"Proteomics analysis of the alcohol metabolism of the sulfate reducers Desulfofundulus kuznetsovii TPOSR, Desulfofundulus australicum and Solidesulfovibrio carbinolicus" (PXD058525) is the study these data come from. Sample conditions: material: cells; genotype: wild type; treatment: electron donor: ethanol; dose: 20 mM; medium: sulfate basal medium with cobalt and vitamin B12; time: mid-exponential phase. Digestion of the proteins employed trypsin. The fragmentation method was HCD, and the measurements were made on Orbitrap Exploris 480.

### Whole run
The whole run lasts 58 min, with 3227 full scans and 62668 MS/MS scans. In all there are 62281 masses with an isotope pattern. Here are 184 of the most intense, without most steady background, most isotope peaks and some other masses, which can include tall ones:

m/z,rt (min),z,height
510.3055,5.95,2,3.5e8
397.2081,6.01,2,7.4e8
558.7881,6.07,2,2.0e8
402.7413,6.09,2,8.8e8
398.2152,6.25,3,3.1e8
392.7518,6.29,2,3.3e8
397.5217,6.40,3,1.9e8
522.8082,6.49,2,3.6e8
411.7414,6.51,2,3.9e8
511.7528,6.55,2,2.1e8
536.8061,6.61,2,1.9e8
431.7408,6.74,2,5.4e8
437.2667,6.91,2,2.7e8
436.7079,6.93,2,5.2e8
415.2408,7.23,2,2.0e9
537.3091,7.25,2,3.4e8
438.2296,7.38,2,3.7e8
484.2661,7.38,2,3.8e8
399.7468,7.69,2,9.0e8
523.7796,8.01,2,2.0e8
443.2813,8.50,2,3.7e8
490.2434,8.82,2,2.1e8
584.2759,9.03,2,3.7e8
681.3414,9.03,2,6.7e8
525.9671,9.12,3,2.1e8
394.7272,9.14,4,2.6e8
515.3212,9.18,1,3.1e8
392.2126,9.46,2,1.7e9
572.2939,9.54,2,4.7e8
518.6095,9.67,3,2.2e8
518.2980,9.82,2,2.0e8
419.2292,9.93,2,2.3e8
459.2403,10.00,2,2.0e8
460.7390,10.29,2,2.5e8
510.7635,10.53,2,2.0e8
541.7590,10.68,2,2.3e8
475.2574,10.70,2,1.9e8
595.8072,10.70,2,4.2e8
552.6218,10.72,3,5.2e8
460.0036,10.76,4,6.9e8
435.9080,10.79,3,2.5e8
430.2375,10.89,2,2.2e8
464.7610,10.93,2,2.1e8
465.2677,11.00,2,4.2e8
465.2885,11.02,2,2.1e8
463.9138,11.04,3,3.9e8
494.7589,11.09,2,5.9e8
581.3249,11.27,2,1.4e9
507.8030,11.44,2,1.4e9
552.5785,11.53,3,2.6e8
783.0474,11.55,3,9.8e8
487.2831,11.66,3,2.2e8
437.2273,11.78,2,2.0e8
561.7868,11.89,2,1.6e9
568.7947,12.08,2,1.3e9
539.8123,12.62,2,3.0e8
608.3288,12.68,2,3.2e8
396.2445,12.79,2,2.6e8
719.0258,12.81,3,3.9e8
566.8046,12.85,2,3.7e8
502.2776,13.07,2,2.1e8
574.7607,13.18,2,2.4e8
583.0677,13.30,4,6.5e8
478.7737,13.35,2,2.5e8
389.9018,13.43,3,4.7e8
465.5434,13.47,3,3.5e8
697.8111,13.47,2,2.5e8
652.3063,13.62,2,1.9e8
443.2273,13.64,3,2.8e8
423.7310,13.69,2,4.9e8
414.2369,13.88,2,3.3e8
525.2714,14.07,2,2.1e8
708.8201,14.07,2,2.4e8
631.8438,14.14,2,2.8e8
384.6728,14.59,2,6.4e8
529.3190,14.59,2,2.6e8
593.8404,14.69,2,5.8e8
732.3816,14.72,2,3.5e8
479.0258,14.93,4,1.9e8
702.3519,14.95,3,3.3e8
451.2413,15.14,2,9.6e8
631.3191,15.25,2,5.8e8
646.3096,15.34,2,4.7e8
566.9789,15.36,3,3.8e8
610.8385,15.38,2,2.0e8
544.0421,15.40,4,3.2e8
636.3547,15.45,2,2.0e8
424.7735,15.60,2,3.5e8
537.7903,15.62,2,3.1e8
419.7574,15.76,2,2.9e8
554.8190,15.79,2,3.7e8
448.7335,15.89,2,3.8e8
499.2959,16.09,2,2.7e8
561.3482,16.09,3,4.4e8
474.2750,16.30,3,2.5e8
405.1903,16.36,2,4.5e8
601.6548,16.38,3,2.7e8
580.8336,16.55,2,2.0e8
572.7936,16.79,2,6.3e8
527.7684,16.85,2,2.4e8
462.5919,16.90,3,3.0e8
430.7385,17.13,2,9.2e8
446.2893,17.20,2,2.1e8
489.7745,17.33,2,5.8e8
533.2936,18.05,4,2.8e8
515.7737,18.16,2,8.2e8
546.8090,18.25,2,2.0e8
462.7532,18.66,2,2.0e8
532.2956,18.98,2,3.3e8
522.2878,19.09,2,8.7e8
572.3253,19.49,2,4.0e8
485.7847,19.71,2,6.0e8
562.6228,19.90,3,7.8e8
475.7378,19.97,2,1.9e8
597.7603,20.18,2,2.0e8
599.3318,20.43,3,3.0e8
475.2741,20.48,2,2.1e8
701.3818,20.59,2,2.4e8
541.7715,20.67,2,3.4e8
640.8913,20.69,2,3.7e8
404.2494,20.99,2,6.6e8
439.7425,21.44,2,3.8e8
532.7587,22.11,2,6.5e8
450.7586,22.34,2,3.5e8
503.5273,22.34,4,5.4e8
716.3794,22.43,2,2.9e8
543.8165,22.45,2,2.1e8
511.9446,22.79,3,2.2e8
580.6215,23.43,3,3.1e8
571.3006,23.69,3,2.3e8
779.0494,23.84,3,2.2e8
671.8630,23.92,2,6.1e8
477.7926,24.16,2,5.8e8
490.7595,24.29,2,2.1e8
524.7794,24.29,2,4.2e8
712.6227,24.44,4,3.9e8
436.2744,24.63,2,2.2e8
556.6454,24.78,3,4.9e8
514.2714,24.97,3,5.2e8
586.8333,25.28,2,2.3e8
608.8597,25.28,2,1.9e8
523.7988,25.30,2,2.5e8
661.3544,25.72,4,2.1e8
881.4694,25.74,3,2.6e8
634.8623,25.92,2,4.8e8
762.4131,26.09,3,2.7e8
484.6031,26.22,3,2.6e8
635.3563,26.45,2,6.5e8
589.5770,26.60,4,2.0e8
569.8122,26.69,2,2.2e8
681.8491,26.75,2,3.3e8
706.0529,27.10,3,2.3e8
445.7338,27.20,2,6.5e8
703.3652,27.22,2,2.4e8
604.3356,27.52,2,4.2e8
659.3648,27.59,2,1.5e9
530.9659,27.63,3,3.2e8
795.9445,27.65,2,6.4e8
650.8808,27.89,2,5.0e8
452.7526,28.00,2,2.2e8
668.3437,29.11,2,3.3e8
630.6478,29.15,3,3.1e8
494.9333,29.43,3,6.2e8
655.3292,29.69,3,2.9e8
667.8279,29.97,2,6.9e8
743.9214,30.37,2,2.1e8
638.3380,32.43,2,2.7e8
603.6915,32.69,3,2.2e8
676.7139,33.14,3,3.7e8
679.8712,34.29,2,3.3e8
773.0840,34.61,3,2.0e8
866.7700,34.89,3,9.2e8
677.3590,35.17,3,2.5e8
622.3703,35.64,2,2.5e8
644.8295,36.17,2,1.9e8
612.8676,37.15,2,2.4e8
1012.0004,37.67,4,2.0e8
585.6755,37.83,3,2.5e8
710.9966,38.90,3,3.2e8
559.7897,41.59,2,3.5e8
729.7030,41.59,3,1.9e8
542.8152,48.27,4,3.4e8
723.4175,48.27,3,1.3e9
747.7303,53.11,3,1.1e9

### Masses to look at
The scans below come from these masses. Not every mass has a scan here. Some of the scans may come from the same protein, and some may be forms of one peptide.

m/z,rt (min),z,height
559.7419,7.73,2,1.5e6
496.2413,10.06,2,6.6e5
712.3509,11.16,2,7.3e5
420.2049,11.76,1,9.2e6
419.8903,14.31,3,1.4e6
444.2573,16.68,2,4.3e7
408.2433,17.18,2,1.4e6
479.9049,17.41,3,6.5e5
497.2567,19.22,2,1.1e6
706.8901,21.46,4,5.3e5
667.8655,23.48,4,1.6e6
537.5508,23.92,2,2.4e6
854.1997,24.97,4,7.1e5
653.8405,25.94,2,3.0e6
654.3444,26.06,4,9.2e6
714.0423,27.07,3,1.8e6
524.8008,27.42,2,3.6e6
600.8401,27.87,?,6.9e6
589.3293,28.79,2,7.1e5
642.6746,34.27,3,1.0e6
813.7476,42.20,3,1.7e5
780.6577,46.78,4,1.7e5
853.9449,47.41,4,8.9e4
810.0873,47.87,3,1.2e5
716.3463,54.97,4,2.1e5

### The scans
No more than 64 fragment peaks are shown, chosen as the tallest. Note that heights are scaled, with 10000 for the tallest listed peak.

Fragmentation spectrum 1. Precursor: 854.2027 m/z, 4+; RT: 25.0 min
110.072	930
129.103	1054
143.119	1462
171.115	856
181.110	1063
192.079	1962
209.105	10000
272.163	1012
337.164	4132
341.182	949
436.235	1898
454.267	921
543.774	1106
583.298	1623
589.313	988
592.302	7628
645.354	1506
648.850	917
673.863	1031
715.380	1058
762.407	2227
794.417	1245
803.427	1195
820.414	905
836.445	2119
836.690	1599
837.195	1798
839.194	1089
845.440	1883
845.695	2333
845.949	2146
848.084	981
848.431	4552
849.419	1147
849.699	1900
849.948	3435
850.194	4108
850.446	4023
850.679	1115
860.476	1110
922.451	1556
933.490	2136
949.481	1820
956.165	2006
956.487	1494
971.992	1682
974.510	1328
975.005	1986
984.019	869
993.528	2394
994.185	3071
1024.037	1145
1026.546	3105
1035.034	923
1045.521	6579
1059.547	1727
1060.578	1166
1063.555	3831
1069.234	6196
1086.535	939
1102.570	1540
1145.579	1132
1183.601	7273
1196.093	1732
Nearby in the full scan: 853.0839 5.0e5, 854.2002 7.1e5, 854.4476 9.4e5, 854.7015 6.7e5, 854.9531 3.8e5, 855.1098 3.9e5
Likeliest peptide: AHQVLLDRENLGTTGIGDGVAIPHGKMESLER
Conf.: confident, 99%
Close rivals: -
Protein: PTS fructose transporter subunit IIA (C3Y92_11940, A0A4P6HL22, Solidesulfovibrio carbinolicus)
Annotated peaks: 110.07 [immonium H] | 143.12 [int LG-CO] | 171.12 [int LG] | 181.11 [a(2)] | 209.11 [b(2)] | 272.16 [int LGT] | 337.16 [b(3)] | 436.24 [b(4)] | 543.77 [y(9)²⁺] | 583.30 [y(10)-H2O²⁺] | 592.30 [y(10)²⁺] | 645.35 [b(11)²⁺] | 648.85 [y(11)²⁺] | 673.86 [b(12)²⁺] | 715.38 [b(13)-H2O²⁺] | 762.41 [y(14)²⁺] | 794.42 [b(15)-H2O²⁺] | 803.43 [b(15)²⁺] | 836.45 [y(31)⁴⁺] | 836.69 [y(31)⁴⁺ iso1] | 848.43 [y(16)²⁺] | 849.70 [p-H2O⁴⁺] | 849.95 [p-NH3⁴⁺] | 850.19 [p-NH3⁴⁺ iso1] | 850.45 [p-NH3⁴⁺ iso2] | 933.49 [y(18)²⁺] | 949.48 [y(8)] | 974.51 [b(19)²⁺] | 975.01 [y(19)-H2O²⁺] | 984.02 [y(19)²⁺] | 993.53 [y(28)³⁺] | 1024.04 [b(20)²⁺] | 1026.55 [y(29)³⁺] | 1059.55 [b(21)²⁺] | 1069.23 [y(30)³⁺] | 1086.54 [y(9)] | 1183.60 [y(10)]

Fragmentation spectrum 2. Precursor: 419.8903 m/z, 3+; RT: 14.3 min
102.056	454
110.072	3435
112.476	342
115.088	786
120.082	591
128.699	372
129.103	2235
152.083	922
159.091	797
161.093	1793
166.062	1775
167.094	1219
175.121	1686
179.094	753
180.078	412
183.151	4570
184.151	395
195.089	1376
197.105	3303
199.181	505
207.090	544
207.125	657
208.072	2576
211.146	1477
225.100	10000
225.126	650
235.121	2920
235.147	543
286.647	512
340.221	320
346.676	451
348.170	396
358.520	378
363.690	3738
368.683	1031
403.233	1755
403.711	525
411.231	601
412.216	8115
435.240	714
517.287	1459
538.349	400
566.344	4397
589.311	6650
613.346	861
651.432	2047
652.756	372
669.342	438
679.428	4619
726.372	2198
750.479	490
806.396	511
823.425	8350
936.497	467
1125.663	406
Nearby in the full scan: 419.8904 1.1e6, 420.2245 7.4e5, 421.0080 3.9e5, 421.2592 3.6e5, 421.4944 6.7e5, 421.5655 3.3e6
Likeliest peptide: SHPLPHWVER
Conf.: confident, 99%
Close rivals: -
Protein: Helicase (C3Y92_05985, A0A4P6HIZ8, Solidesulfovibrio carbinolicus)
Annotated peaks: 102.06 [immonium E] | 110.07 [immonium H] | 159.09 [immonium W] | 175.12 [y(1)] | 183.15 [int PL-CO] | 197.11 [a(2)] | 207.09 [b(2)-H2O] | 207.13 [int HP-CO] | 211.15 [int PL] | 225.10 [b(2)] | 235.12 [int HP] | 286.65 [y(4)-NH3²⁺] | 363.69 [y(5)²⁺] | 403.23 [y(3)] | 412.22 [y(6)²⁺] | 435.24 [b(4)] | 517.29 [y(8)²⁺] | 589.31 [y(4)] | 669.34 [b(6)] | 726.37 [y(5)] | 806.40 [y(6)-NH3] | 823.43 [y(6)]

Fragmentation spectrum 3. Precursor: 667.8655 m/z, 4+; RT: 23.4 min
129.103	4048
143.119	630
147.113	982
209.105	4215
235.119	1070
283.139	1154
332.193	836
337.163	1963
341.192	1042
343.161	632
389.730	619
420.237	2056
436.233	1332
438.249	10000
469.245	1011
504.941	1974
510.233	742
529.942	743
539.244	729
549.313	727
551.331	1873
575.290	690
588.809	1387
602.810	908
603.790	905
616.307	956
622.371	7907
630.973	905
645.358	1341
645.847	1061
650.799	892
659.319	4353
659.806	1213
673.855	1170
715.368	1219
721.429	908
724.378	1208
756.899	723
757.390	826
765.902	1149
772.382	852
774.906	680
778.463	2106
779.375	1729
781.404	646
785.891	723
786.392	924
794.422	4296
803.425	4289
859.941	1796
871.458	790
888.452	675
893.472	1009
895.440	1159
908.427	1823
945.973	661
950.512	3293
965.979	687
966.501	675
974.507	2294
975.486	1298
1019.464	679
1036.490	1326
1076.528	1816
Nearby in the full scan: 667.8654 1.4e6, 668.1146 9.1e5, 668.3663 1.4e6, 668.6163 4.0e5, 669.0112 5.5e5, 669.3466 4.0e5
Relative to scan 1, the neutral mass is about 745.35 Da lighter. The peaks in common include that scan's b(2), b(3), b(4), b(11)²⁺, b(12)²⁺, b(15)²⁺ and b(19)²⁺. Moved by the same mass, divided by the ion's charge: scan 1's y(9) to 341.19 (y(3) here), y(10) to 438.25 (y(4) here), y(14)²⁺ to 389.73 (y(8)²⁺ here).
Likeliest peptide: AHQVLLDRENLGTTGIGDGVAIPHGK
Conf.: confident, 99%
Close rivals: -
Protein: PTS fructose transporter subunit IIA (C3Y92_11940, A0A4P6HL22, Solidesulfovibrio carbinolicus)
Annotated peaks: 129.10 [y(1)-H2O] | 147.11 [y(1)] | 209.11 [b(2)] | 235.12 [int PH] | 337.16 [b(3)] | 341.19 [y(3)] | 343.16 [int GIGD] | 389.73 [y(8)²⁺] | 420.24 [y(4)-H2O] | 436.23 [b(4)] | 438.25 [y(4)] | 549.31 [b(5)] | 551.33 [y(5)] | 588.81 [b(10)²⁺] | 602.81 [y(13)-NH3²⁺] | 622.37 [y(6)] | 645.36 [b(11)²⁺] | 673.86 [b(12)²⁺] | 715.37 [b(13)-H2O²⁺] | 721.43 [y(7)] | 724.38 [b(13)²⁺] | 765.90 [b(14)-H2O²⁺] | 774.91 [b(14)²⁺] | 778.46 [y(8)] | 794.42 [b(15)-H2O²⁺] | 803.43 [b(15)²⁺] | 859.94 [y(18)-NH3²⁺] | 893.47 [y(9)] | 945.97 [b(18)²⁺] | 950.51 [y(10)] | 965.98 [b(19)-NH3²⁺] | 974.51 [b(19)²⁺]

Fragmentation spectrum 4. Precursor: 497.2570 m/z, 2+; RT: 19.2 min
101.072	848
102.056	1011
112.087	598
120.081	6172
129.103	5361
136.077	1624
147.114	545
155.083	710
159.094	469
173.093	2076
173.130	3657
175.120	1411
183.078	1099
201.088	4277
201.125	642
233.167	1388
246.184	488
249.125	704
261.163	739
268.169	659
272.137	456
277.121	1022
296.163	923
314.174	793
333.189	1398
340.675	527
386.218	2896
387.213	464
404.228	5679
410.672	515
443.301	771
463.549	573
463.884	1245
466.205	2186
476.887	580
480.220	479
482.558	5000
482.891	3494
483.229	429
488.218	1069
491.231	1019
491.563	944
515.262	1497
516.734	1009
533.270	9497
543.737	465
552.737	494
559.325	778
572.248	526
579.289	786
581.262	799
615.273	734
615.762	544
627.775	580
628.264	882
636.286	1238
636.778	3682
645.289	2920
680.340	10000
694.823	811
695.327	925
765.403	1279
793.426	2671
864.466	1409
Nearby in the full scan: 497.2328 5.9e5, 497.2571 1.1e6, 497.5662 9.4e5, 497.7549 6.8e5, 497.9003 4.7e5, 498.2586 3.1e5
Likeliest peptide: EALFEAGRT
Conf.: confident, 98%
Close rivals: -
Protein: Chemotaxis protein CheA (C3Y92_11455, A0A4V0YQX3, Solidesulfovibrio carbinolicus)
Annotated peaks: 102.06 [a(1)] | 112.09 [immonium R-NH3] | 120.08 [immonium F] | 173.09 [a(2)] | 183.08 [b(2)-H2O] | 201.09 [b(2)] | 233.17 [int LF-CO] | 249.13 [int FE-CO] | 261.16 [int LF] | 277.12 [int FE] | 296.16 [b(3)-H2O] | 314.17 [b(3)] | 333.19 [y(3)] | 340.68 [y(6)²⁺] | 386.22 [y(4)-H2O] | 404.23 [y(4)] | 515.26 [y(5)-H2O] | 533.27 [y(5)] | 680.34 [y(6)] | 793.43 [y(7)] | 864.47 [y(8)]

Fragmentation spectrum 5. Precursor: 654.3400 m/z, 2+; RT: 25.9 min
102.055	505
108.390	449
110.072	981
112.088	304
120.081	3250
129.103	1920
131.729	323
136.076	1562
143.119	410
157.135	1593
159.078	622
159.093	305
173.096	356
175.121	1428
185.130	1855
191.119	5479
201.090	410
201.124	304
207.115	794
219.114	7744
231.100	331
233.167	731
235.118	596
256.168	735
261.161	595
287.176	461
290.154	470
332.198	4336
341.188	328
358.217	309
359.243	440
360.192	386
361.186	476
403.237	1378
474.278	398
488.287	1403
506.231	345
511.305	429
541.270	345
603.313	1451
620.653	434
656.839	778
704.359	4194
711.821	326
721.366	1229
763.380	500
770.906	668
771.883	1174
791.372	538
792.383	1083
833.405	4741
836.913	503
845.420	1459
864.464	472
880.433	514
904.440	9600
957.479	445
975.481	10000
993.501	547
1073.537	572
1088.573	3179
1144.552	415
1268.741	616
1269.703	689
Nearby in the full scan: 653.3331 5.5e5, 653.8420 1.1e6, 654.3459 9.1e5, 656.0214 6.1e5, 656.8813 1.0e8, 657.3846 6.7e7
Likeliest peptide: AFLAAETDEALR selected as M+1
Conf.: confident, 99%
Close rivals: -
Protein: PTS fructose transporter subunit IIA (C3Y92_11940, A0A4P6HL22, Solidesulfovibrio carbinolicus)
Annotated peaks: 102.06 [immonium E] | 112.09 [immonium R-NH3] | 120.08 [immonium F] | 157.14 [int LA-CO] | 175.12 [y(1)] | 185.13 [int LA] | 191.12 [a(2)] | 201.09 [int AE] | 219.11 [b(2)] | 231.10 [int ET] | 233.17 [int FL-CO] | 256.17 [int LAA] | 261.16 [int FL] | 332.20 [b(3)] | 359.24 [y(3)] | 403.24 [b(4)] | 474.28 [b(5)] | 488.29 [y(4)] | 603.31 [b(6)] | 704.36 [b(7)] | 833.41 [y(7)] | 904.44 [y(8)] | 957.48 [y(9)-H2O] | 975.48 [y(9)] | 1088.57 [y(10)]

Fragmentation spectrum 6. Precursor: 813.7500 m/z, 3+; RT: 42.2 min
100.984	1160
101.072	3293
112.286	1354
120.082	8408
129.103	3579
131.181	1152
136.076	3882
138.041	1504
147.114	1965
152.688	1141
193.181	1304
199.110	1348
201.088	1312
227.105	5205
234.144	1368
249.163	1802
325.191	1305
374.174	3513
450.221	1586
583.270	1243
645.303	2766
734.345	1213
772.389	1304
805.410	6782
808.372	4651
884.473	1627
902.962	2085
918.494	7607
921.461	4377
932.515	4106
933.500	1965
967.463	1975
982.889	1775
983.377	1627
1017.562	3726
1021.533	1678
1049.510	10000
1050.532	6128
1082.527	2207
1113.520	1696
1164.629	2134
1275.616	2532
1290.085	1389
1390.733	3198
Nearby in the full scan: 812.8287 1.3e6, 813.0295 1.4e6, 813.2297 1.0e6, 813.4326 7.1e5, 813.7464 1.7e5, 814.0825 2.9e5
Likeliest peptide: MRLEDYLQPEFVIGNLASESK
Conf.: confident, 99%
Close rivals: -
Protein: PTS fructose transporter subunit IIA (C3Y92_11940, A0A4P6HL22, Solidesulfovibrio carbinolicus)
Annotated peaks: 101.07 [immonium Q] | 120.08 [immonium F] | 129.10 [y(1)-H2O] | 136.08 [immonium Y] | 147.11 [y(1)] | 199.11 [int PE-CO] | 227.11 [int PE] | 234.14 [y(2)] | 374.17 [int PEF] | 450.22 [y(4)] | 645.30 [b(5)] | 805.41 [y(8)] | 808.37 [b(6)] | 918.49 [y(9)] | 921.46 [b(7)] | 1017.56 [y(10)] | 1049.51 [b(8)] | 1164.63 [y(11)] | 1275.62 [b(10)] | 1390.73 [y(13)]

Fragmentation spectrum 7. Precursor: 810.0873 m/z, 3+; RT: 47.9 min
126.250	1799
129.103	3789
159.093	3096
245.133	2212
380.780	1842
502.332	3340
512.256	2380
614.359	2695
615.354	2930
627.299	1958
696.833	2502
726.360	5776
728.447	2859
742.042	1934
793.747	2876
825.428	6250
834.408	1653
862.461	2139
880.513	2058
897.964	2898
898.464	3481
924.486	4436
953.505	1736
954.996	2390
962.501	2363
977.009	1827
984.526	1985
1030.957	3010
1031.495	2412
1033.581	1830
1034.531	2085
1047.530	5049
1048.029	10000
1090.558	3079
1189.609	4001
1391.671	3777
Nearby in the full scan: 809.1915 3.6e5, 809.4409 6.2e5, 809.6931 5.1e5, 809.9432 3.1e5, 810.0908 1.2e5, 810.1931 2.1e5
Likeliest peptide: SRFEDLITAGWDLVVVDEAHR
Conf.: probable, 90%
Close rivals: -
Protein: Helicase (C3Y92_05985, A0A4P6HIZ8, Solidesulfovibrio carbinolicus)
Annotated peaks: 159.09 [immonium W] | 512.26 [y(4)] | 627.30 [y(5)] | 726.36 [y(6)] | 825.43 [y(7)] | 924.49 [y(8)] | 955.00 [y(17)²⁺] | 962.50 [b(8)] | 1090.56 [b(10)] | 1391.67 [b(12)]

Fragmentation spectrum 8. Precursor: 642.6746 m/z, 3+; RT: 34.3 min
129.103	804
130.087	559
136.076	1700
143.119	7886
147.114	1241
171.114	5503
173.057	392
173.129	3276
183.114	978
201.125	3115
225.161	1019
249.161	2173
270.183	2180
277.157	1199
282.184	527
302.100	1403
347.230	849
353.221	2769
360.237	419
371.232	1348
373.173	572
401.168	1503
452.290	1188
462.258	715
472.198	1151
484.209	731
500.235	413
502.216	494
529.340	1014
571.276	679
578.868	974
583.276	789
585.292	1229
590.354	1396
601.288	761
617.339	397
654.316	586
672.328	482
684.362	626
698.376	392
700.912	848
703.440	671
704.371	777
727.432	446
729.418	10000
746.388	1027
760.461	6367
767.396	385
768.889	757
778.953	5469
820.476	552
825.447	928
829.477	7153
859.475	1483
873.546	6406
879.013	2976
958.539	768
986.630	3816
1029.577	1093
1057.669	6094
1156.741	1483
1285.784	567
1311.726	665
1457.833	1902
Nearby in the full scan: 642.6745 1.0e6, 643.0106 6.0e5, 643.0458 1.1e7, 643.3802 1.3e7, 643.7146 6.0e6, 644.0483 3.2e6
Likeliest peptide: LYLESAGYAVIEAADGKR
Conf.: probable, 90%
Close rivals: -
Protein: Response regulator (C3Y92_04400, A0A4P6HHC6, Solidesulfovibrio carbinolicus)
Annotated peaks: 136.08 [immonium Y] | 249.16 [a(2)] | 277.16 [b(2)] | 360.24 [y(3)] | 617.34 [y(6)] | 704.37 [y(14)²⁺] | 746.39 [y(7)] | 768.89 [y(15)²⁺] | 825.45 [y(16)²⁺] | 859.48 [y(8)] | 958.54 [y(9)] | 1029.58 [y(10)]
Apparently also in the isolation window: GIVTVGDEVAIIGIKDTVK, charge 3, m/z 643.05; its peaks: 147.11 [y(1)] | 171.11 [b(2)] | 270.18 [b(3)] | 347.23 [y(3)] | 371.23 [b(4)] | 462.26 [y(4)] | 590.35 [y(5)] | 703.44 [y(6)] | 760.46 [y(7)] | 873.55 [y(8)] | 986.63 [y(9)] | 1057.67 [y(10)] | 1156.74 [y(11)] | 1285.78 [y(12)] | 1457.83 [y(14)]

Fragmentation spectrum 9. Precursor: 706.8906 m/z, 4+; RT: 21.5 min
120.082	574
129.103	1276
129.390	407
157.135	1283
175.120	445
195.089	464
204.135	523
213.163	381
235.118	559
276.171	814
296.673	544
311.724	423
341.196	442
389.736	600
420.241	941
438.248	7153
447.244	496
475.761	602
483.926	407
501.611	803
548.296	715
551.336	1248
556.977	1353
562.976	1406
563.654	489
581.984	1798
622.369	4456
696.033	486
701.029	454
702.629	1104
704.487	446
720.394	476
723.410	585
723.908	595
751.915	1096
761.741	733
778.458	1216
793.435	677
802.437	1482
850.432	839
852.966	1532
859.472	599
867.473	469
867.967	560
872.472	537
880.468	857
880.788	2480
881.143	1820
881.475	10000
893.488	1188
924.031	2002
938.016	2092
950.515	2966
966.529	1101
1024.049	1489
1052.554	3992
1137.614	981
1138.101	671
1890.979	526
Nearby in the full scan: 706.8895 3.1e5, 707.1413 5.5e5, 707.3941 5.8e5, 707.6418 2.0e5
Against scan 3, the neutral mass is about 156.10 Da heavier. The peaks in common include scan 3's y(3), y(4), y(5), y(6), y(8), y(8)²⁺, y(9) and y(10). Shifted by that mass, divided by the ion's charge: that scan's b(11)²⁺ to 723.41 (b(12)²⁺ here), b(12)²⁺ to 751.92 (b(13)²⁺ here), b(13)²⁺ to 802.44 (b(14)²⁺ here), b(14)²⁺ to 852.97 (b(15)²⁺ here), b(15)²⁺ to 881.48 (b(16)²⁺ here).
Likeliest peptide: RAHQVLLDRENLGTTGIGDGVAIPHGK
Conf.: confident, 99%
Close rivals: -
Protein: PTS fructose transporter subunit IIA (C3Y92_11940, A0A4P6HL22, Solidesulfovibrio carbinolicus)
Annotated peaks: 129.10 [y(1)-H2O] | 195.09 [int HG] | 204.14 [y(2)] | 213.16 [int VL] | 235.12 [int PH] | 276.17 [y(5)²⁺] | 296.67 [b(5)²⁺] | 341.20 [y(3)] | 389.74 [y(8)²⁺] | 420.24 [y(4)-H2O] | 438.25 [y(4)] | 447.24 [y(9)²⁺] | 475.76 [y(10)²⁺] | 501.61 [b(13)³⁺] | 551.34 [y(5)] | 622.37 [y(6)] | 702.63 [p-NH3⁴⁺] | 723.41 [b(12)²⁺] | 723.91 [b(12)²⁺ iso1] | 751.92 [b(13)²⁺] | 778.46 [y(8)] | 793.44 [b(14)-H2O²⁺] | 802.44 [b(14)²⁺] | 852.97 [b(15)²⁺] | 872.47 [b(16)-H2O²⁺] | 881.48 [b(16)²⁺] | 893.49 [y(9)] | 938.02 [b(17)²⁺] | 950.52 [y(10)] | 966.53 [b(18)²⁺] | 1024.05 [b(19)²⁺] | 1052.55 [b(20)²⁺] | 1137.61 [b(22)²⁺]

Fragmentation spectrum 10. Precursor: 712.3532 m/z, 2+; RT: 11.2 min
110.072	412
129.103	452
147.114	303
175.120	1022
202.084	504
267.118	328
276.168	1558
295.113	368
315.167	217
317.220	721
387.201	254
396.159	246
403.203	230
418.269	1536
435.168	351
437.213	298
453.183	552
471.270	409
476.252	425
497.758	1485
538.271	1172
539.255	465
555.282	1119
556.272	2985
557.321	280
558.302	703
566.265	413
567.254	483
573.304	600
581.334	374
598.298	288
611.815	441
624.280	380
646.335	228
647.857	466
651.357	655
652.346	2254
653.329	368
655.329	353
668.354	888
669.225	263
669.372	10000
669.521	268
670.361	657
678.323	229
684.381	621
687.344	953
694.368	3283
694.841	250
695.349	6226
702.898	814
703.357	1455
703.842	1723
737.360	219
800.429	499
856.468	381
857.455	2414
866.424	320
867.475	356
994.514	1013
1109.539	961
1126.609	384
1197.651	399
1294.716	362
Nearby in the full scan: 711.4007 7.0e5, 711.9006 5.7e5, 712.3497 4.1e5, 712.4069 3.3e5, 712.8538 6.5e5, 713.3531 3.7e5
Likeliest peptide: NSIDHGIESPAQR
Conf.: confident, 99%
Close rivals: -
Protein: Chemotaxis protein CheA (C3Y92_11455, A0A4V0YQX3, Solidesulfovibrio carbinolicus)
Annotated peaks: 110.07 [immonium H] | 175.12 [y(1)] | 202.08 [b(2)] | 315.17 [b(3)] | 437.21 [int HGIE] | 471.27 [y(4)] | 497.76 [y(9)²⁺] | 558.30 [y(5)] | 567.25 [b(5)] | 611.82 [y(11)²⁺] | 624.28 [b(6)] | 655.33 [y(12)²⁺] | 687.34 [y(6)] | 703.84 [p-NH3²⁺] | 737.36 [b(7)] | 800.43 [y(7)] | 857.46 [y(8)] | 994.51 [y(9)] | 1109.54 [y(10)]

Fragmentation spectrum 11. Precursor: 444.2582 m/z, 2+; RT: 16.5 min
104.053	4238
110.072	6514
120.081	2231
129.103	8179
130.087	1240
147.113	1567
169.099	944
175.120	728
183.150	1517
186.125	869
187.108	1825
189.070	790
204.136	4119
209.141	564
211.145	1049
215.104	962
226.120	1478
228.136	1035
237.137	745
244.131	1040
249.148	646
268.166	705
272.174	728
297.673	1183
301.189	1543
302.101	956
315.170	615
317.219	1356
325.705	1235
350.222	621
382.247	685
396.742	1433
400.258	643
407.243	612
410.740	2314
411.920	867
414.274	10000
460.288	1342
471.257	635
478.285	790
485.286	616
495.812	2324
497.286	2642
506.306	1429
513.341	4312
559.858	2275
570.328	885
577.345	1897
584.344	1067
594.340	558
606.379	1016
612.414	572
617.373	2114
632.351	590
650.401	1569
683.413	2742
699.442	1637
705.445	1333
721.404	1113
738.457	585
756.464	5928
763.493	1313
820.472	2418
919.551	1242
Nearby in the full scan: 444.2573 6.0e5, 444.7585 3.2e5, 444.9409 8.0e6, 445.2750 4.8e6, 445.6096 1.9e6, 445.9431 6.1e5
Likeliest peptide: MGSVLVGPK
Conf.: confident, 98%
Close rivals: -
Protein: Class I SAM-dependent methyltransferase (C3Y92_00130, A0A4P6HHB3, Solidesulfovibrio carbinolicus)
Annotated peaks: 104.05 [immonium M] | 129.10 [y(1)-H2O] | 130.09 [y(1)-NH3] | 147.11 [y(1)] | 189.07 [b(2)] | 226.12 [int GSV-H2O] | 244.13 [int GSV] | 301.19 [y(3)] | 350.22 [y(7)²⁺] | 382.25 [y(4)-H2O] | 400.26 [y(4)] | 513.34 [y(5)] | 612.41 [y(6)] | 699.44 [y(7)] | 738.46 [y(8)-H2O] | 756.46 [y(8)]
Apparently also in the isolation window: VDKAGVLHVPLGK, charge 3, m/z 444.94; its peaks: 204.14 [y(2)] | 215.10 [b(2)] | 317.22 [y(3)] | 414.27 [y(4)] | 471.26 [b(5)] | 570.33 [b(6)] | 650.40 [y(6)] | 683.41 [b(7)] | 820.47 [b(8)]

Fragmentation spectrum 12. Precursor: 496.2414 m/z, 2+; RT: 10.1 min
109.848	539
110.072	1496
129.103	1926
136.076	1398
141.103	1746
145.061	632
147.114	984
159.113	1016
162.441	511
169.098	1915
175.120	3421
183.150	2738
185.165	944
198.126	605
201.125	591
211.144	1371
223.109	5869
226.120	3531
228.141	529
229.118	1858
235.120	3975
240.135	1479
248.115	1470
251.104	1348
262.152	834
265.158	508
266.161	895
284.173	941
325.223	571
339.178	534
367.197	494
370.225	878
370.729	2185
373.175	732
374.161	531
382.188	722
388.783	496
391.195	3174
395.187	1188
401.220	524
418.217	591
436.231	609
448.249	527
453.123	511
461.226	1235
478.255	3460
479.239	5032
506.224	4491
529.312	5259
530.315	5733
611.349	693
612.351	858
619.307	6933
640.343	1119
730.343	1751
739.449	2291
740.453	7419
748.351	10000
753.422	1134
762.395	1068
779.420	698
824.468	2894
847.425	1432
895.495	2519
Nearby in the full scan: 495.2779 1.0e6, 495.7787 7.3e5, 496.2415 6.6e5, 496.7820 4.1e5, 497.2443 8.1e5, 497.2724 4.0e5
Likeliest peptide: GSVEIDSER
Conf.: confident, 99%
Close rivals: -
Protein: Chemotaxis protein CheA (C3Y92_11455, A0A4V0YQX3, Solidesulfovibrio carbinolicus)
Annotated peaks: 145.06 [b(2)] | 175.12 [y(1)] | 226.12 [b(3)-H2O] | 373.18 [b(4)] | 391.20 [y(3)] | 506.22 [y(4)] | 619.31 [y(5)] | 730.34 [y(6)-H2O] | 748.35 [y(6)] | 847.43 [y(7)]

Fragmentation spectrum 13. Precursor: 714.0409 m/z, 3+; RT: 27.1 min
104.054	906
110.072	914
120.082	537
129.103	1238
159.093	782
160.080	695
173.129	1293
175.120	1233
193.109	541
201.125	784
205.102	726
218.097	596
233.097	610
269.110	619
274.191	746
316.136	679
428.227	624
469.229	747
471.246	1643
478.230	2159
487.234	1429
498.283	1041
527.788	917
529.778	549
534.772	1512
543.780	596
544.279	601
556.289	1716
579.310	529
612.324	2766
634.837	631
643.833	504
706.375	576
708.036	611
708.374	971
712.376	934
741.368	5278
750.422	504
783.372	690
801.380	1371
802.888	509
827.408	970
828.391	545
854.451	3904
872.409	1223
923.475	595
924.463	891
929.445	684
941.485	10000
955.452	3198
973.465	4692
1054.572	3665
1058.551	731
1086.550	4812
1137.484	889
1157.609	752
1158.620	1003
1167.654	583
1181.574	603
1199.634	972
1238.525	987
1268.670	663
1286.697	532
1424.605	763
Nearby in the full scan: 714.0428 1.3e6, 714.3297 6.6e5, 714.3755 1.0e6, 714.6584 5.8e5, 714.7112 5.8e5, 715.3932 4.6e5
Likeliest peptide: EADRLTDATLLSLENSHVR
Conf.: confident, 99%
Close rivals: -
Protein: Helicase (C3Y92_05985, A0A4P6HIZ8, Solidesulfovibrio carbinolicus)
Annotated peaks: 110.07 [immonium H] | 173.13 [int LS-CO] | 175.12 [y(1)] | 201.13 [int LS] | 274.19 [y(2)] | 471.25 [y(8)²⁺] | 478.23 [b(9)-H2O²⁺] | 487.23 [b(9)²⁺] | 498.28 [y(4)] | 527.79 [y(9)²⁺] | 534.77 [b(10)-H2O²⁺] | 543.78 [b(10)²⁺] | 544.28 [b(10)²⁺ iso1] | 612.32 [y(5)] | 634.84 [b(12)-H2O²⁺] | 643.83 [b(12)²⁺] | 708.04 [p-H2O³⁺] | 708.37 [p-NH3³⁺] | 741.37 [y(6)] | 783.37 [b(7)-H2O] | 801.38 [b(7)] | 854.45 [y(7)] | 872.41 [b(8)] | 923.48 [y(8)-H2O] | 924.46 [y(8)-NH3] | 941.49 [y(8)] | 955.45 [b(9)-H2O] | 973.47 [b(9)] | 1054.57 [y(9)] | 1058.55 [a(10)] | 1086.55 [b(10)] | 1167.65 [y(10)] | 1199.63 [b(11)]

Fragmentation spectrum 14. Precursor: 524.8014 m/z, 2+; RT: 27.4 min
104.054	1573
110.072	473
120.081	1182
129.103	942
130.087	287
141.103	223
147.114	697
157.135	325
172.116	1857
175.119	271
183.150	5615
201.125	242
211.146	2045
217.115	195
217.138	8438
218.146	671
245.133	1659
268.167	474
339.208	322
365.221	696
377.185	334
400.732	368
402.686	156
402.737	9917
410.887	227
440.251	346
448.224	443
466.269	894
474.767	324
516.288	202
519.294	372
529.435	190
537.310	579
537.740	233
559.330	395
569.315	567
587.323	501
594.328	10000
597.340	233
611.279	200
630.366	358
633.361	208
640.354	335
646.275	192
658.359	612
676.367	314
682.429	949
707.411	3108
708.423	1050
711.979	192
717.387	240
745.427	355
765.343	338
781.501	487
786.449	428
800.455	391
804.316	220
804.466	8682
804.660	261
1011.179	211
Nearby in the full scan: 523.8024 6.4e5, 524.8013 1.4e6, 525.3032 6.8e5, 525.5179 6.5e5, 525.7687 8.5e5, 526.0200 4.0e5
Likeliest peptide: MLPIGATFAK
Conf.: confident, 99%
Close rivals: -
Protein: Chemotaxis protein CheA (C3Y92_11455, A0A4V0YQX3, Solidesulfovibrio carbinolicus)
Annotated peaks: 104.05 [immonium M] | 120.08 [immonium F] | 129.10 [y(1)-H2O] | 130.09 [y(1)-NH3] | 147.11 [y(1)] | 183.15 [int LP-CO] | 201.13 [y(2)-NH3] | 211.15 [int LP] | 217.14 [a(2)] | 245.13 [b(2)] | 268.17 [int PIG] | 339.21 [int PIGA] | 365.22 [y(3)] | 377.19 [int GATF] | 402.74 [y(8)²⁺] | 440.25 [int PIGAT] | 466.27 [y(4)] | 516.29 [p-NH3²⁺] | 519.29 [y(5)-H2O] | 537.31 [y(5)] | 587.32 [int PIGATF] | 594.33 [y(6)] | 707.41 [y(7)] | 786.45 [y(8)-H2O] | 804.47 [y(8)]

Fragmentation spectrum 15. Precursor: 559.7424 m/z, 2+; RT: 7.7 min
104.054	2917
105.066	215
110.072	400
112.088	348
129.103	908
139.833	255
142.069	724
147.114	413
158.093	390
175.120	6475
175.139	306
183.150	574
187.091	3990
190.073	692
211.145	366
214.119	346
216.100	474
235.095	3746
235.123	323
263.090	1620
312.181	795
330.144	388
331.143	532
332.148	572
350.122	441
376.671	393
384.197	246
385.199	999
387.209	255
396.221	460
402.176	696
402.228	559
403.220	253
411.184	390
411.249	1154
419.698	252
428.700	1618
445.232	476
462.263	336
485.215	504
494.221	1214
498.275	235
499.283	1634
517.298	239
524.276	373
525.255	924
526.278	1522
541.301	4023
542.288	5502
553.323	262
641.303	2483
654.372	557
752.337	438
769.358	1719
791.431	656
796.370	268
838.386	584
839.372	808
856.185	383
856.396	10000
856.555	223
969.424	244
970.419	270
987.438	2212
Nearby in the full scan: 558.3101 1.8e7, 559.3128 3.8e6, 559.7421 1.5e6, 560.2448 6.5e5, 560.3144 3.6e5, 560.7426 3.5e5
Likeliest peptide: MMSQDDVHR
Conf.: confident, 99%
Close rivals: -
Protein: Chemotaxis protein CheA (C3Y92_11455, A0A4V0YQX3, Solidesulfovibrio carbinolicus)
Annotated peaks: 104.05 [immonium M] | 110.07 [immonium H] | 112.09 [immonium R-NH3] | 158.09 [y(1)-NH3] | 175.12 [y(1)] | 216.10 [int SQ] | 235.10 [a(2)] | 263.09 [b(2)] | 312.18 [y(2)] | 350.12 [b(3)] | 376.67 [y(6)-NH3²⁺] | 411.25 [y(3)] | 419.70 [y(7)-H2O²⁺] | 428.70 [y(7)²⁺] | 485.22 [y(8)-H2O²⁺] | 494.22 [y(8)²⁺] | 526.28 [y(4)] | 641.30 [y(5)] | 752.34 [y(6)-NH3] | 769.36 [y(6)] | 838.39 [y(7)-H2O] | 839.37 [y(7)-NH3] | 856.40 [y(7)] | 969.42 [y(8)-H2O] | 970.42 [y(8)-NH3] | 987.44 [y(8)]

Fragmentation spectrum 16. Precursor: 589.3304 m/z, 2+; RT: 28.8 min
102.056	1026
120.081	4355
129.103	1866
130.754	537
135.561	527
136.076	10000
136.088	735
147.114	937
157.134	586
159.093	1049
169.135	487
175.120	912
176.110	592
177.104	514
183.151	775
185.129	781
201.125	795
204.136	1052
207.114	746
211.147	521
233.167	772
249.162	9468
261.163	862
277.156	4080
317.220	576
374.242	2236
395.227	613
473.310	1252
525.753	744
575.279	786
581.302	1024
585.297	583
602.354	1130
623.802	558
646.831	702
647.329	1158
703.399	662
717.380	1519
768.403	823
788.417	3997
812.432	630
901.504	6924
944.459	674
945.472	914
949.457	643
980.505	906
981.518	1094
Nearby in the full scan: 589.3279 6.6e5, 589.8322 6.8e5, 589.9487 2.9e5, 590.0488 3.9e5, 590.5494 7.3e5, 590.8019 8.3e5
Likeliest peptide: YLLADEVGLGK
Conf.: confident, 99%
Close rivals: -
Protein: Helicase (C3Y92_05985, A0A4P6HIZ8, Solidesulfovibrio carbinolicus)
Annotated peaks: 102.06 [immonium E] | 129.10 [y(1)-H2O] | 136.08 [immonium Y] | 147.11 [y(1)] | 157.13 [int LA-CO] | 185.13 [int LA] | 204.14 [y(2)] | 249.16 [a(2)] | 277.16 [b(2)] | 317.22 [y(3)] | 374.24 [y(4)] | 473.31 [y(5)] | 602.35 [y(6)] | 717.38 [y(7)] | 788.42 [y(8)] | 901.50 [y(9)]

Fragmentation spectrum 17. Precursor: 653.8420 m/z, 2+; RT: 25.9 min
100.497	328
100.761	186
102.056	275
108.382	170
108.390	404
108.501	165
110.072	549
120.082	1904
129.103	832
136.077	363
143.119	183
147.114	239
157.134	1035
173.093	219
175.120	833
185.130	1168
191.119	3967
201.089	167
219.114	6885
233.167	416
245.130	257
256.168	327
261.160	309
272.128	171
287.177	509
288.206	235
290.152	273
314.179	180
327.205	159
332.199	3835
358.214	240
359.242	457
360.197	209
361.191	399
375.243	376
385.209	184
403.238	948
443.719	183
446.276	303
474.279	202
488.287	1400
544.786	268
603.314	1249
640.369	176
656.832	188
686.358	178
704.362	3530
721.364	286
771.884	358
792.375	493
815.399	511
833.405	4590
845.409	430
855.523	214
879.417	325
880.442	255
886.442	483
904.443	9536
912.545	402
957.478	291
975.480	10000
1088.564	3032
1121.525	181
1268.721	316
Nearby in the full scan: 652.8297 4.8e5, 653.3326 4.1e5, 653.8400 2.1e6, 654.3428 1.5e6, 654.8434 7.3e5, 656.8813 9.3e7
Likeliest peptide: AFLAAETDEALR
Conf.: confident, 99%
Close rivals: -
Protein: PTS fructose transporter subunit IIA (C3Y92_11940, A0A4P6HL22, Solidesulfovibrio carbinolicus)
Annotated peaks: 102.06 [immonium E] | 120.08 [immonium F] | 157.13 [int LA-CO] | 173.09 [int AE-CO] | 175.12 [y(1)] | 185.13 [int LA] | 191.12 [a(2)] | 201.09 [int AE] | 219.11 [b(2)] | 233.17 [int FL-CO] | 256.17 [int LAA] | 261.16 [int FL] | 272.13 [int AAE] | 288.21 [y(2)] | 332.20 [b(3)] | 359.24 [y(3)] | 375.24 [a(4)] | 385.21 [int LAAE] | 403.24 [b(4)] | 443.72 [y(8)-H2O²⁺] | 446.28 [a(5)] | 474.28 [b(5)] | 488.29 [y(4)] | 544.79 [y(10)²⁺] | 603.31 [b(6)] | 686.36 [b(7)-H2O] | 704.36 [b(7)] | 815.40 [y(7)-H2O] | 833.41 [y(7)] | 904.44 [y(8)] | 957.48 [y(9)-H2O] | 975.48 [y(9)] | 1088.56 [y(10)]

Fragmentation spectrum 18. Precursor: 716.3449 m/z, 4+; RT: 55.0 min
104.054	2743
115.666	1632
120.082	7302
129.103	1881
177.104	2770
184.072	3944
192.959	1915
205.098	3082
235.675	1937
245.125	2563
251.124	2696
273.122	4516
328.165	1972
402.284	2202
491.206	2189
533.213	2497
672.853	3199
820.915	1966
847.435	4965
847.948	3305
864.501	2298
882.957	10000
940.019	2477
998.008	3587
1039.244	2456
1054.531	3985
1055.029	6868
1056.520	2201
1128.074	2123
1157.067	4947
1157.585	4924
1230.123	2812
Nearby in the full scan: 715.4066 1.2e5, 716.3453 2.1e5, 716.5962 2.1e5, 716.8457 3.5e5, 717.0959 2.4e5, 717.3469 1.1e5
Likeliest peptide: GSGAMFGFDDIATFTHDVETVFDKVR
Conf.: probable, 90%
Close rivals: -
Protein: Chemotaxis protein CheA (C3Y92_11455, A0A4V0YQX3, Solidesulfovibrio carbinolicus)
Annotated peaks: 104.05 [immonium M] | 120.08 [immonium F] | 177.10 [int FG-CO] | 184.07 [b(3)-H2O] | 205.10 [int FG] | 245.13 [a(4)] | 273.12 [b(4)] | 402.28 [y(3)] | 533.21 [b(6)-H2O] | 672.85 [y(11)²⁺] | 847.44 [y(14)²⁺] | 864.50 [y(7)] | 882.96 [y(15)²⁺] | 1054.53 [y(18)²⁺] | 1055.03 [y(18)²⁺ iso1] | 1128.07 [y(19)²⁺] | 1230.12 [y(21)²⁺]

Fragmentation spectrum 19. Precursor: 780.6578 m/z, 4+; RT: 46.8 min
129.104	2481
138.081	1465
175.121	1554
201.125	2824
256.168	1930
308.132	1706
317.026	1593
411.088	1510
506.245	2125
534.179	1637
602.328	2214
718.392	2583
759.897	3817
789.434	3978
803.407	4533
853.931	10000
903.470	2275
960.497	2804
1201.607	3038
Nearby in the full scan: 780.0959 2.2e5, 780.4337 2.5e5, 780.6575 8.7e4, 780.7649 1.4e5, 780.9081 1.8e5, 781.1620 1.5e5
Likeliest peptide: DLSTELGKDIELVTSGEETELDKTVIER
Conf.: probable, 90%
Close rivals: -
Protein: Chemotaxis protein CheA (C3Y92_11455, A0A4V0YQX3, Solidesulfovibrio carbinolicus)
Annotated peaks: 175.12 [y(1)] | 201.13 [a(2)] | 602.33 [y(10)²⁺] | 759.90 [y(13)²⁺] | 803.41 [y(14)²⁺] | 853.93 [y(15)²⁺] | 903.47 [y(16)²⁺] | 1201.61 [b(11)]

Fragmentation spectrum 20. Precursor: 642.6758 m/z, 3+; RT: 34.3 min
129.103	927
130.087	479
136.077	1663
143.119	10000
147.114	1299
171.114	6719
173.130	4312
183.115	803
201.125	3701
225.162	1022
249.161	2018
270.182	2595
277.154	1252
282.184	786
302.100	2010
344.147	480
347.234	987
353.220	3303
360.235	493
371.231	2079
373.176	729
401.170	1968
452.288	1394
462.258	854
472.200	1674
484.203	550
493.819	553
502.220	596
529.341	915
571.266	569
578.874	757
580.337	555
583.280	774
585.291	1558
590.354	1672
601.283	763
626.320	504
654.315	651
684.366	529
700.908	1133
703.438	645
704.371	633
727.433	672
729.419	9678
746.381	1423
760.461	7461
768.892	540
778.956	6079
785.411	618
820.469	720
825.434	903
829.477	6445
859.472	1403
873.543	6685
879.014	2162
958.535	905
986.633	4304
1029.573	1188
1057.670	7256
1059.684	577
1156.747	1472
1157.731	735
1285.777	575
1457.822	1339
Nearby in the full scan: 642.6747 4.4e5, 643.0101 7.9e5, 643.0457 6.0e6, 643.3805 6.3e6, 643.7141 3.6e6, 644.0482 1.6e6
Same precursor as scan 8 and at about the same time. The peaks in common include that scan's y(3), y(7), y(8), y(9), y(10), y(14)²⁺, y(15)²⁺ and y(16)²⁺.
Likeliest peptide: LYLESAGYAVIEAADGKR
Conf.: probable, 90%
Close rivals: -
Protein: Response regulator (C3Y92_04400, A0A4P6HHC6, Solidesulfovibrio carbinolicus)
Annotated peaks: 136.08 [immonium Y] | 249.16 [a(2)] | 277.15 [b(2)] | 360.24 [y(3)] | 704.37 [y(14)²⁺] | 746.38 [y(7)] | 768.89 [y(15)²⁺] | 825.43 [y(16)²⁺] | 859.47 [y(8)] | 958.54 [y(9)] | 1029.57 [y(10)]
Apparently also in the isolation window: GIVTVGDEVAIIGIKDTVK, charge 3, m/z 643.05; its peaks: 147.11 [y(1)] | 171.11 [b(2)] | 270.18 [b(3)] | 371.23 [b(4)] | 462.26 [y(4)] | 590.35 [y(5)] | 703.44 [y(6)] | 760.46 [y(7)] | 873.54 [y(8)] | 986.63 [y(9)] | 1057.67 [y(10)] | 1285.78 [y(12)] | 1457.82 [y(14)]

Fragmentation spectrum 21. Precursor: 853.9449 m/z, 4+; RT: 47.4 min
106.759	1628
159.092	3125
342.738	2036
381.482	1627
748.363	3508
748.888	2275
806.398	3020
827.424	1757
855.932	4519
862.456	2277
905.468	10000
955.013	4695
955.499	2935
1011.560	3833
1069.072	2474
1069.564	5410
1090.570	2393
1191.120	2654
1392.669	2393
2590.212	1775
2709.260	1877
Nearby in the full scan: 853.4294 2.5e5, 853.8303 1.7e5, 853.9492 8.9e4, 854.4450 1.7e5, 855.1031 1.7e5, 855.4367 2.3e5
Likeliest peptide: SRFEDLITAGWDLVVVDEAHRLGGSTDQVAR
Conf.: probable, 90%
Close rivals: -
Protein: Helicase (C3Y92_05985, A0A4P6HIZ8, Solidesulfovibrio carbinolicus)
Annotated peaks: 159.09 [immonium W] | 748.36 [b(6)] | 748.89 [y(14)²⁺] | 806.40 [y(15)²⁺] | 855.93 [y(16)²⁺] | 905.47 [y(17)²⁺] | 955.01 [y(18)²⁺] | 1011.56 [y(19)²⁺] | 1069.07 [y(20)²⁺] | 1069.56 [y(20)²⁺ iso1] | 1090.57 [b(10)]

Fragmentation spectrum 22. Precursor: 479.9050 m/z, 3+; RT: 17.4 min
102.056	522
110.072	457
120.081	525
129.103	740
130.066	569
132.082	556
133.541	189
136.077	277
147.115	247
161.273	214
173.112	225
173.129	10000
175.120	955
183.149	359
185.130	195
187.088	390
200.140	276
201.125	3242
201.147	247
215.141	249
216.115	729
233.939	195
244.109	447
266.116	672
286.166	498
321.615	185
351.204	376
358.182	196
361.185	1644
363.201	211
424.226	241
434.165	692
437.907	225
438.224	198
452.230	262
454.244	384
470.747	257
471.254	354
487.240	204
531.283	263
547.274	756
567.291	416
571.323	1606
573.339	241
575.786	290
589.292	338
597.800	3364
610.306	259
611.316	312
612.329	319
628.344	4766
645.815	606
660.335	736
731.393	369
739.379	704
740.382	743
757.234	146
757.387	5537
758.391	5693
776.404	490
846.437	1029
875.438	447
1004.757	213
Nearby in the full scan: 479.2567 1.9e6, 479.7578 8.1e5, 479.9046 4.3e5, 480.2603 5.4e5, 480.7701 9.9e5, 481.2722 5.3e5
Likeliest peptide: GWTADRVAEYNR
Conf.: possible, 55%
Close rivals: -
Protein: Helicase (C3Y92_05985, A0A4P6HIZ8, Solidesulfovibrio carbinolicus), if the peptide is right
Annotated peaks: 102.06 [immonium E] | 136.08 [immonium Y] | 175.12 [y(1)] | 216.12 [a(2)] | 244.11 [b(2)] | 452.23 [y(3)] | 454.24 [y(7)²⁺] | 547.27 [y(9)²⁺] | 589.29 [y(10)-NH3²⁺] | 597.80 [y(10)²⁺]
Apparently also in the isolation window: SLEGPLGER, charge 2, m/z 479.26; its peaks: 201.13 [b(2)] | 361.19 [y(3)] | 571.32 [y(5)] | 628.34 [y(6)] | 757.39 [y(7)]

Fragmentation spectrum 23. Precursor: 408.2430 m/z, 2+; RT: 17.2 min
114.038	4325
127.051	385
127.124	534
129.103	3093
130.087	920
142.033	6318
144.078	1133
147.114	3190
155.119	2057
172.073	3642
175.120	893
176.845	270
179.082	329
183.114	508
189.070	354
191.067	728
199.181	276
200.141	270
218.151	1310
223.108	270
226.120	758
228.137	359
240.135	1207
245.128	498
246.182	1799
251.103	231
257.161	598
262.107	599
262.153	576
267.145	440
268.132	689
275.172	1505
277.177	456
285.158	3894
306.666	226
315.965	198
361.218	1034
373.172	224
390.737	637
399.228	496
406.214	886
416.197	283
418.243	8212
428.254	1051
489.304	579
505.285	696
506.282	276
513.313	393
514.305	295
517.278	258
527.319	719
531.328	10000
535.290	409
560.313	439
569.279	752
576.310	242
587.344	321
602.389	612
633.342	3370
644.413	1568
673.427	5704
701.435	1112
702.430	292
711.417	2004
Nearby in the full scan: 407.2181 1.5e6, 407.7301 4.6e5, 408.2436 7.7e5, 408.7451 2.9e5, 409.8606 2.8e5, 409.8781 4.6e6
Likeliest peptide: NGLLGVSR
Conf.: confident, 99%
Close rivals: -
Protein: Chemotaxis protein CheA (C3Y92_11455, A0A4V0YQX3, Solidesulfovibrio carbinolicus)
Annotated peaks: 144.08 [a(2)] | 172.07 [b(2)] | 175.12 [y(1)] | 245.13 [y(2)-NH3] | 257.16 [a(3)] | 262.15 [y(2)] | 267.15 [b(3)-H2O] | 268.13 [b(3)-NH3] | 285.16 [b(3)] | 361.22 [y(3)] | 418.24 [y(4)] | 513.31 [y(5)-H2O] | 514.31 [y(5)-NH3] | 531.33 [y(5)] | 644.41 [y(6)] | 701.44 [y(7)]

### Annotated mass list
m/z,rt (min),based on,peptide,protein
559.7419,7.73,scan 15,MMSQDDVHR,Chemotaxis protein CheA (A0A4V0YQX3)
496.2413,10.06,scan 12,GSVEIDSER,Chemotaxis protein CheA (A0A4V0YQX3)
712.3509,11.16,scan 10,NSIDHGIESPAQR,Chemotaxis protein CheA (A0A4V0YQX3)
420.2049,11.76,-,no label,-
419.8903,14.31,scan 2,SHPLPHWVER,Helicase (A0A4P6HIZ8)
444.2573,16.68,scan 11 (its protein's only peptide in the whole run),MGSVLVGPK,Class I SAM-dependent methyltransferase (A0A4P6HHB3) (rests on one peptide)
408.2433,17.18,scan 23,NGLLGVSR,Chemotaxis protein CheA (A0A4V0YQX3)
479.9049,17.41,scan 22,GWTADRVAEYNR (uncertain),"Helicase (A0A4P6HIZ8), if the peptide is right"
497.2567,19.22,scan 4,EALFEAGRT,Chemotaxis protein CheA (A0A4V0YQX3)
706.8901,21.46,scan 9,RAHQVLLDRENLGTTGIGDGVAIPHGK,PTS fructose transporter subunit IIA (A0A4P6HL22)
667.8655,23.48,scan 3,AHQVLLDRENLGTTGIGDGVAIPHGK,PTS fructose transporter subunit IIA (A0A4P6HL22)
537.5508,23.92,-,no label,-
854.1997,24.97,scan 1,AHQVLLDRENLGTTGIGDGVAIPHGKMESLER,PTS fructose transporter subunit IIA (A0A4P6HL22)
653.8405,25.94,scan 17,AFLAAETDEALR,PTS fructose transporter subunit IIA (A0A4P6HL22)
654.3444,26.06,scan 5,AFLAAETDEALR selected as M+1,PTS fructose transporter subunit IIA (A0A4P6HL22)
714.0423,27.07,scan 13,EADRLTDATLLSLENSHVR,Helicase (A0A4P6HIZ8)
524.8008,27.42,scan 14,MLPIGATFAK,Chemotaxis protein CheA (A0A4V0YQX3)
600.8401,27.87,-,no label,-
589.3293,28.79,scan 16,YLLADEVGLGK,Helicase (A0A4P6HIZ8)
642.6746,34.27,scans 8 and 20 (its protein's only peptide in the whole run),LYLESAGYAVIEAADGKR,Response regulator (A0A4P6HHC6) (rests on one peptide)
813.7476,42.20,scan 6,MRLEDYLQPEFVIGNLASESK,PTS fructose transporter subunit IIA (A0A4P6HL22)
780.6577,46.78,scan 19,DLSTELGKDIELVTSGEETELDKTVIER,Chemotaxis protein CheA (A0A4V0YQX3)
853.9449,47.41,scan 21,SRFEDLITAGWDLVVVDEAHRLGGSTDQVAR,Helicase (A0A4P6HIZ8)
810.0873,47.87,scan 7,SRFEDLITAGWDLVVVDEAHR,Helicase (A0A4P6HIZ8)
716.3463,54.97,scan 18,GSGAMFGFDDIATFTHDVETVFDKVR,Chemotaxis protein CheA (A0A4V0YQX3)

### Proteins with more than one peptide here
- Scans 1, 3, 5, 6, 9 and 17: 5 peptides of PTS fructose transporter subunit IIA (C3Y92_11940, A0A4P6HL22, Solidesulfovibrio carbinolicus). These scans cover residues 1-21, 43-75 and 132-143 of its 149 residues.
- Scans 2, 7, 13, 16 and 21: 5 peptides of Helicase (C3Y92_05985, A0A4P6HIZ8, Solidesulfovibrio carbinolicus). These scans cover residues 116-126, 228-258, 702-711 and 750-768 of its 964 residues. Scan 22 may belong here too.
- Scans 4, 10, 12, 14, 15, 18, 19 and 23: 8 peptides of Chemotaxis protein CheA (C3Y92_11455, A0A4V0YQX3, Solidesulfovibrio carbinolicus). These scans cover residues 1-9, 52-85, 378-387, 394-421, 432-444, 540-548 and 692-700 of its 700 residues.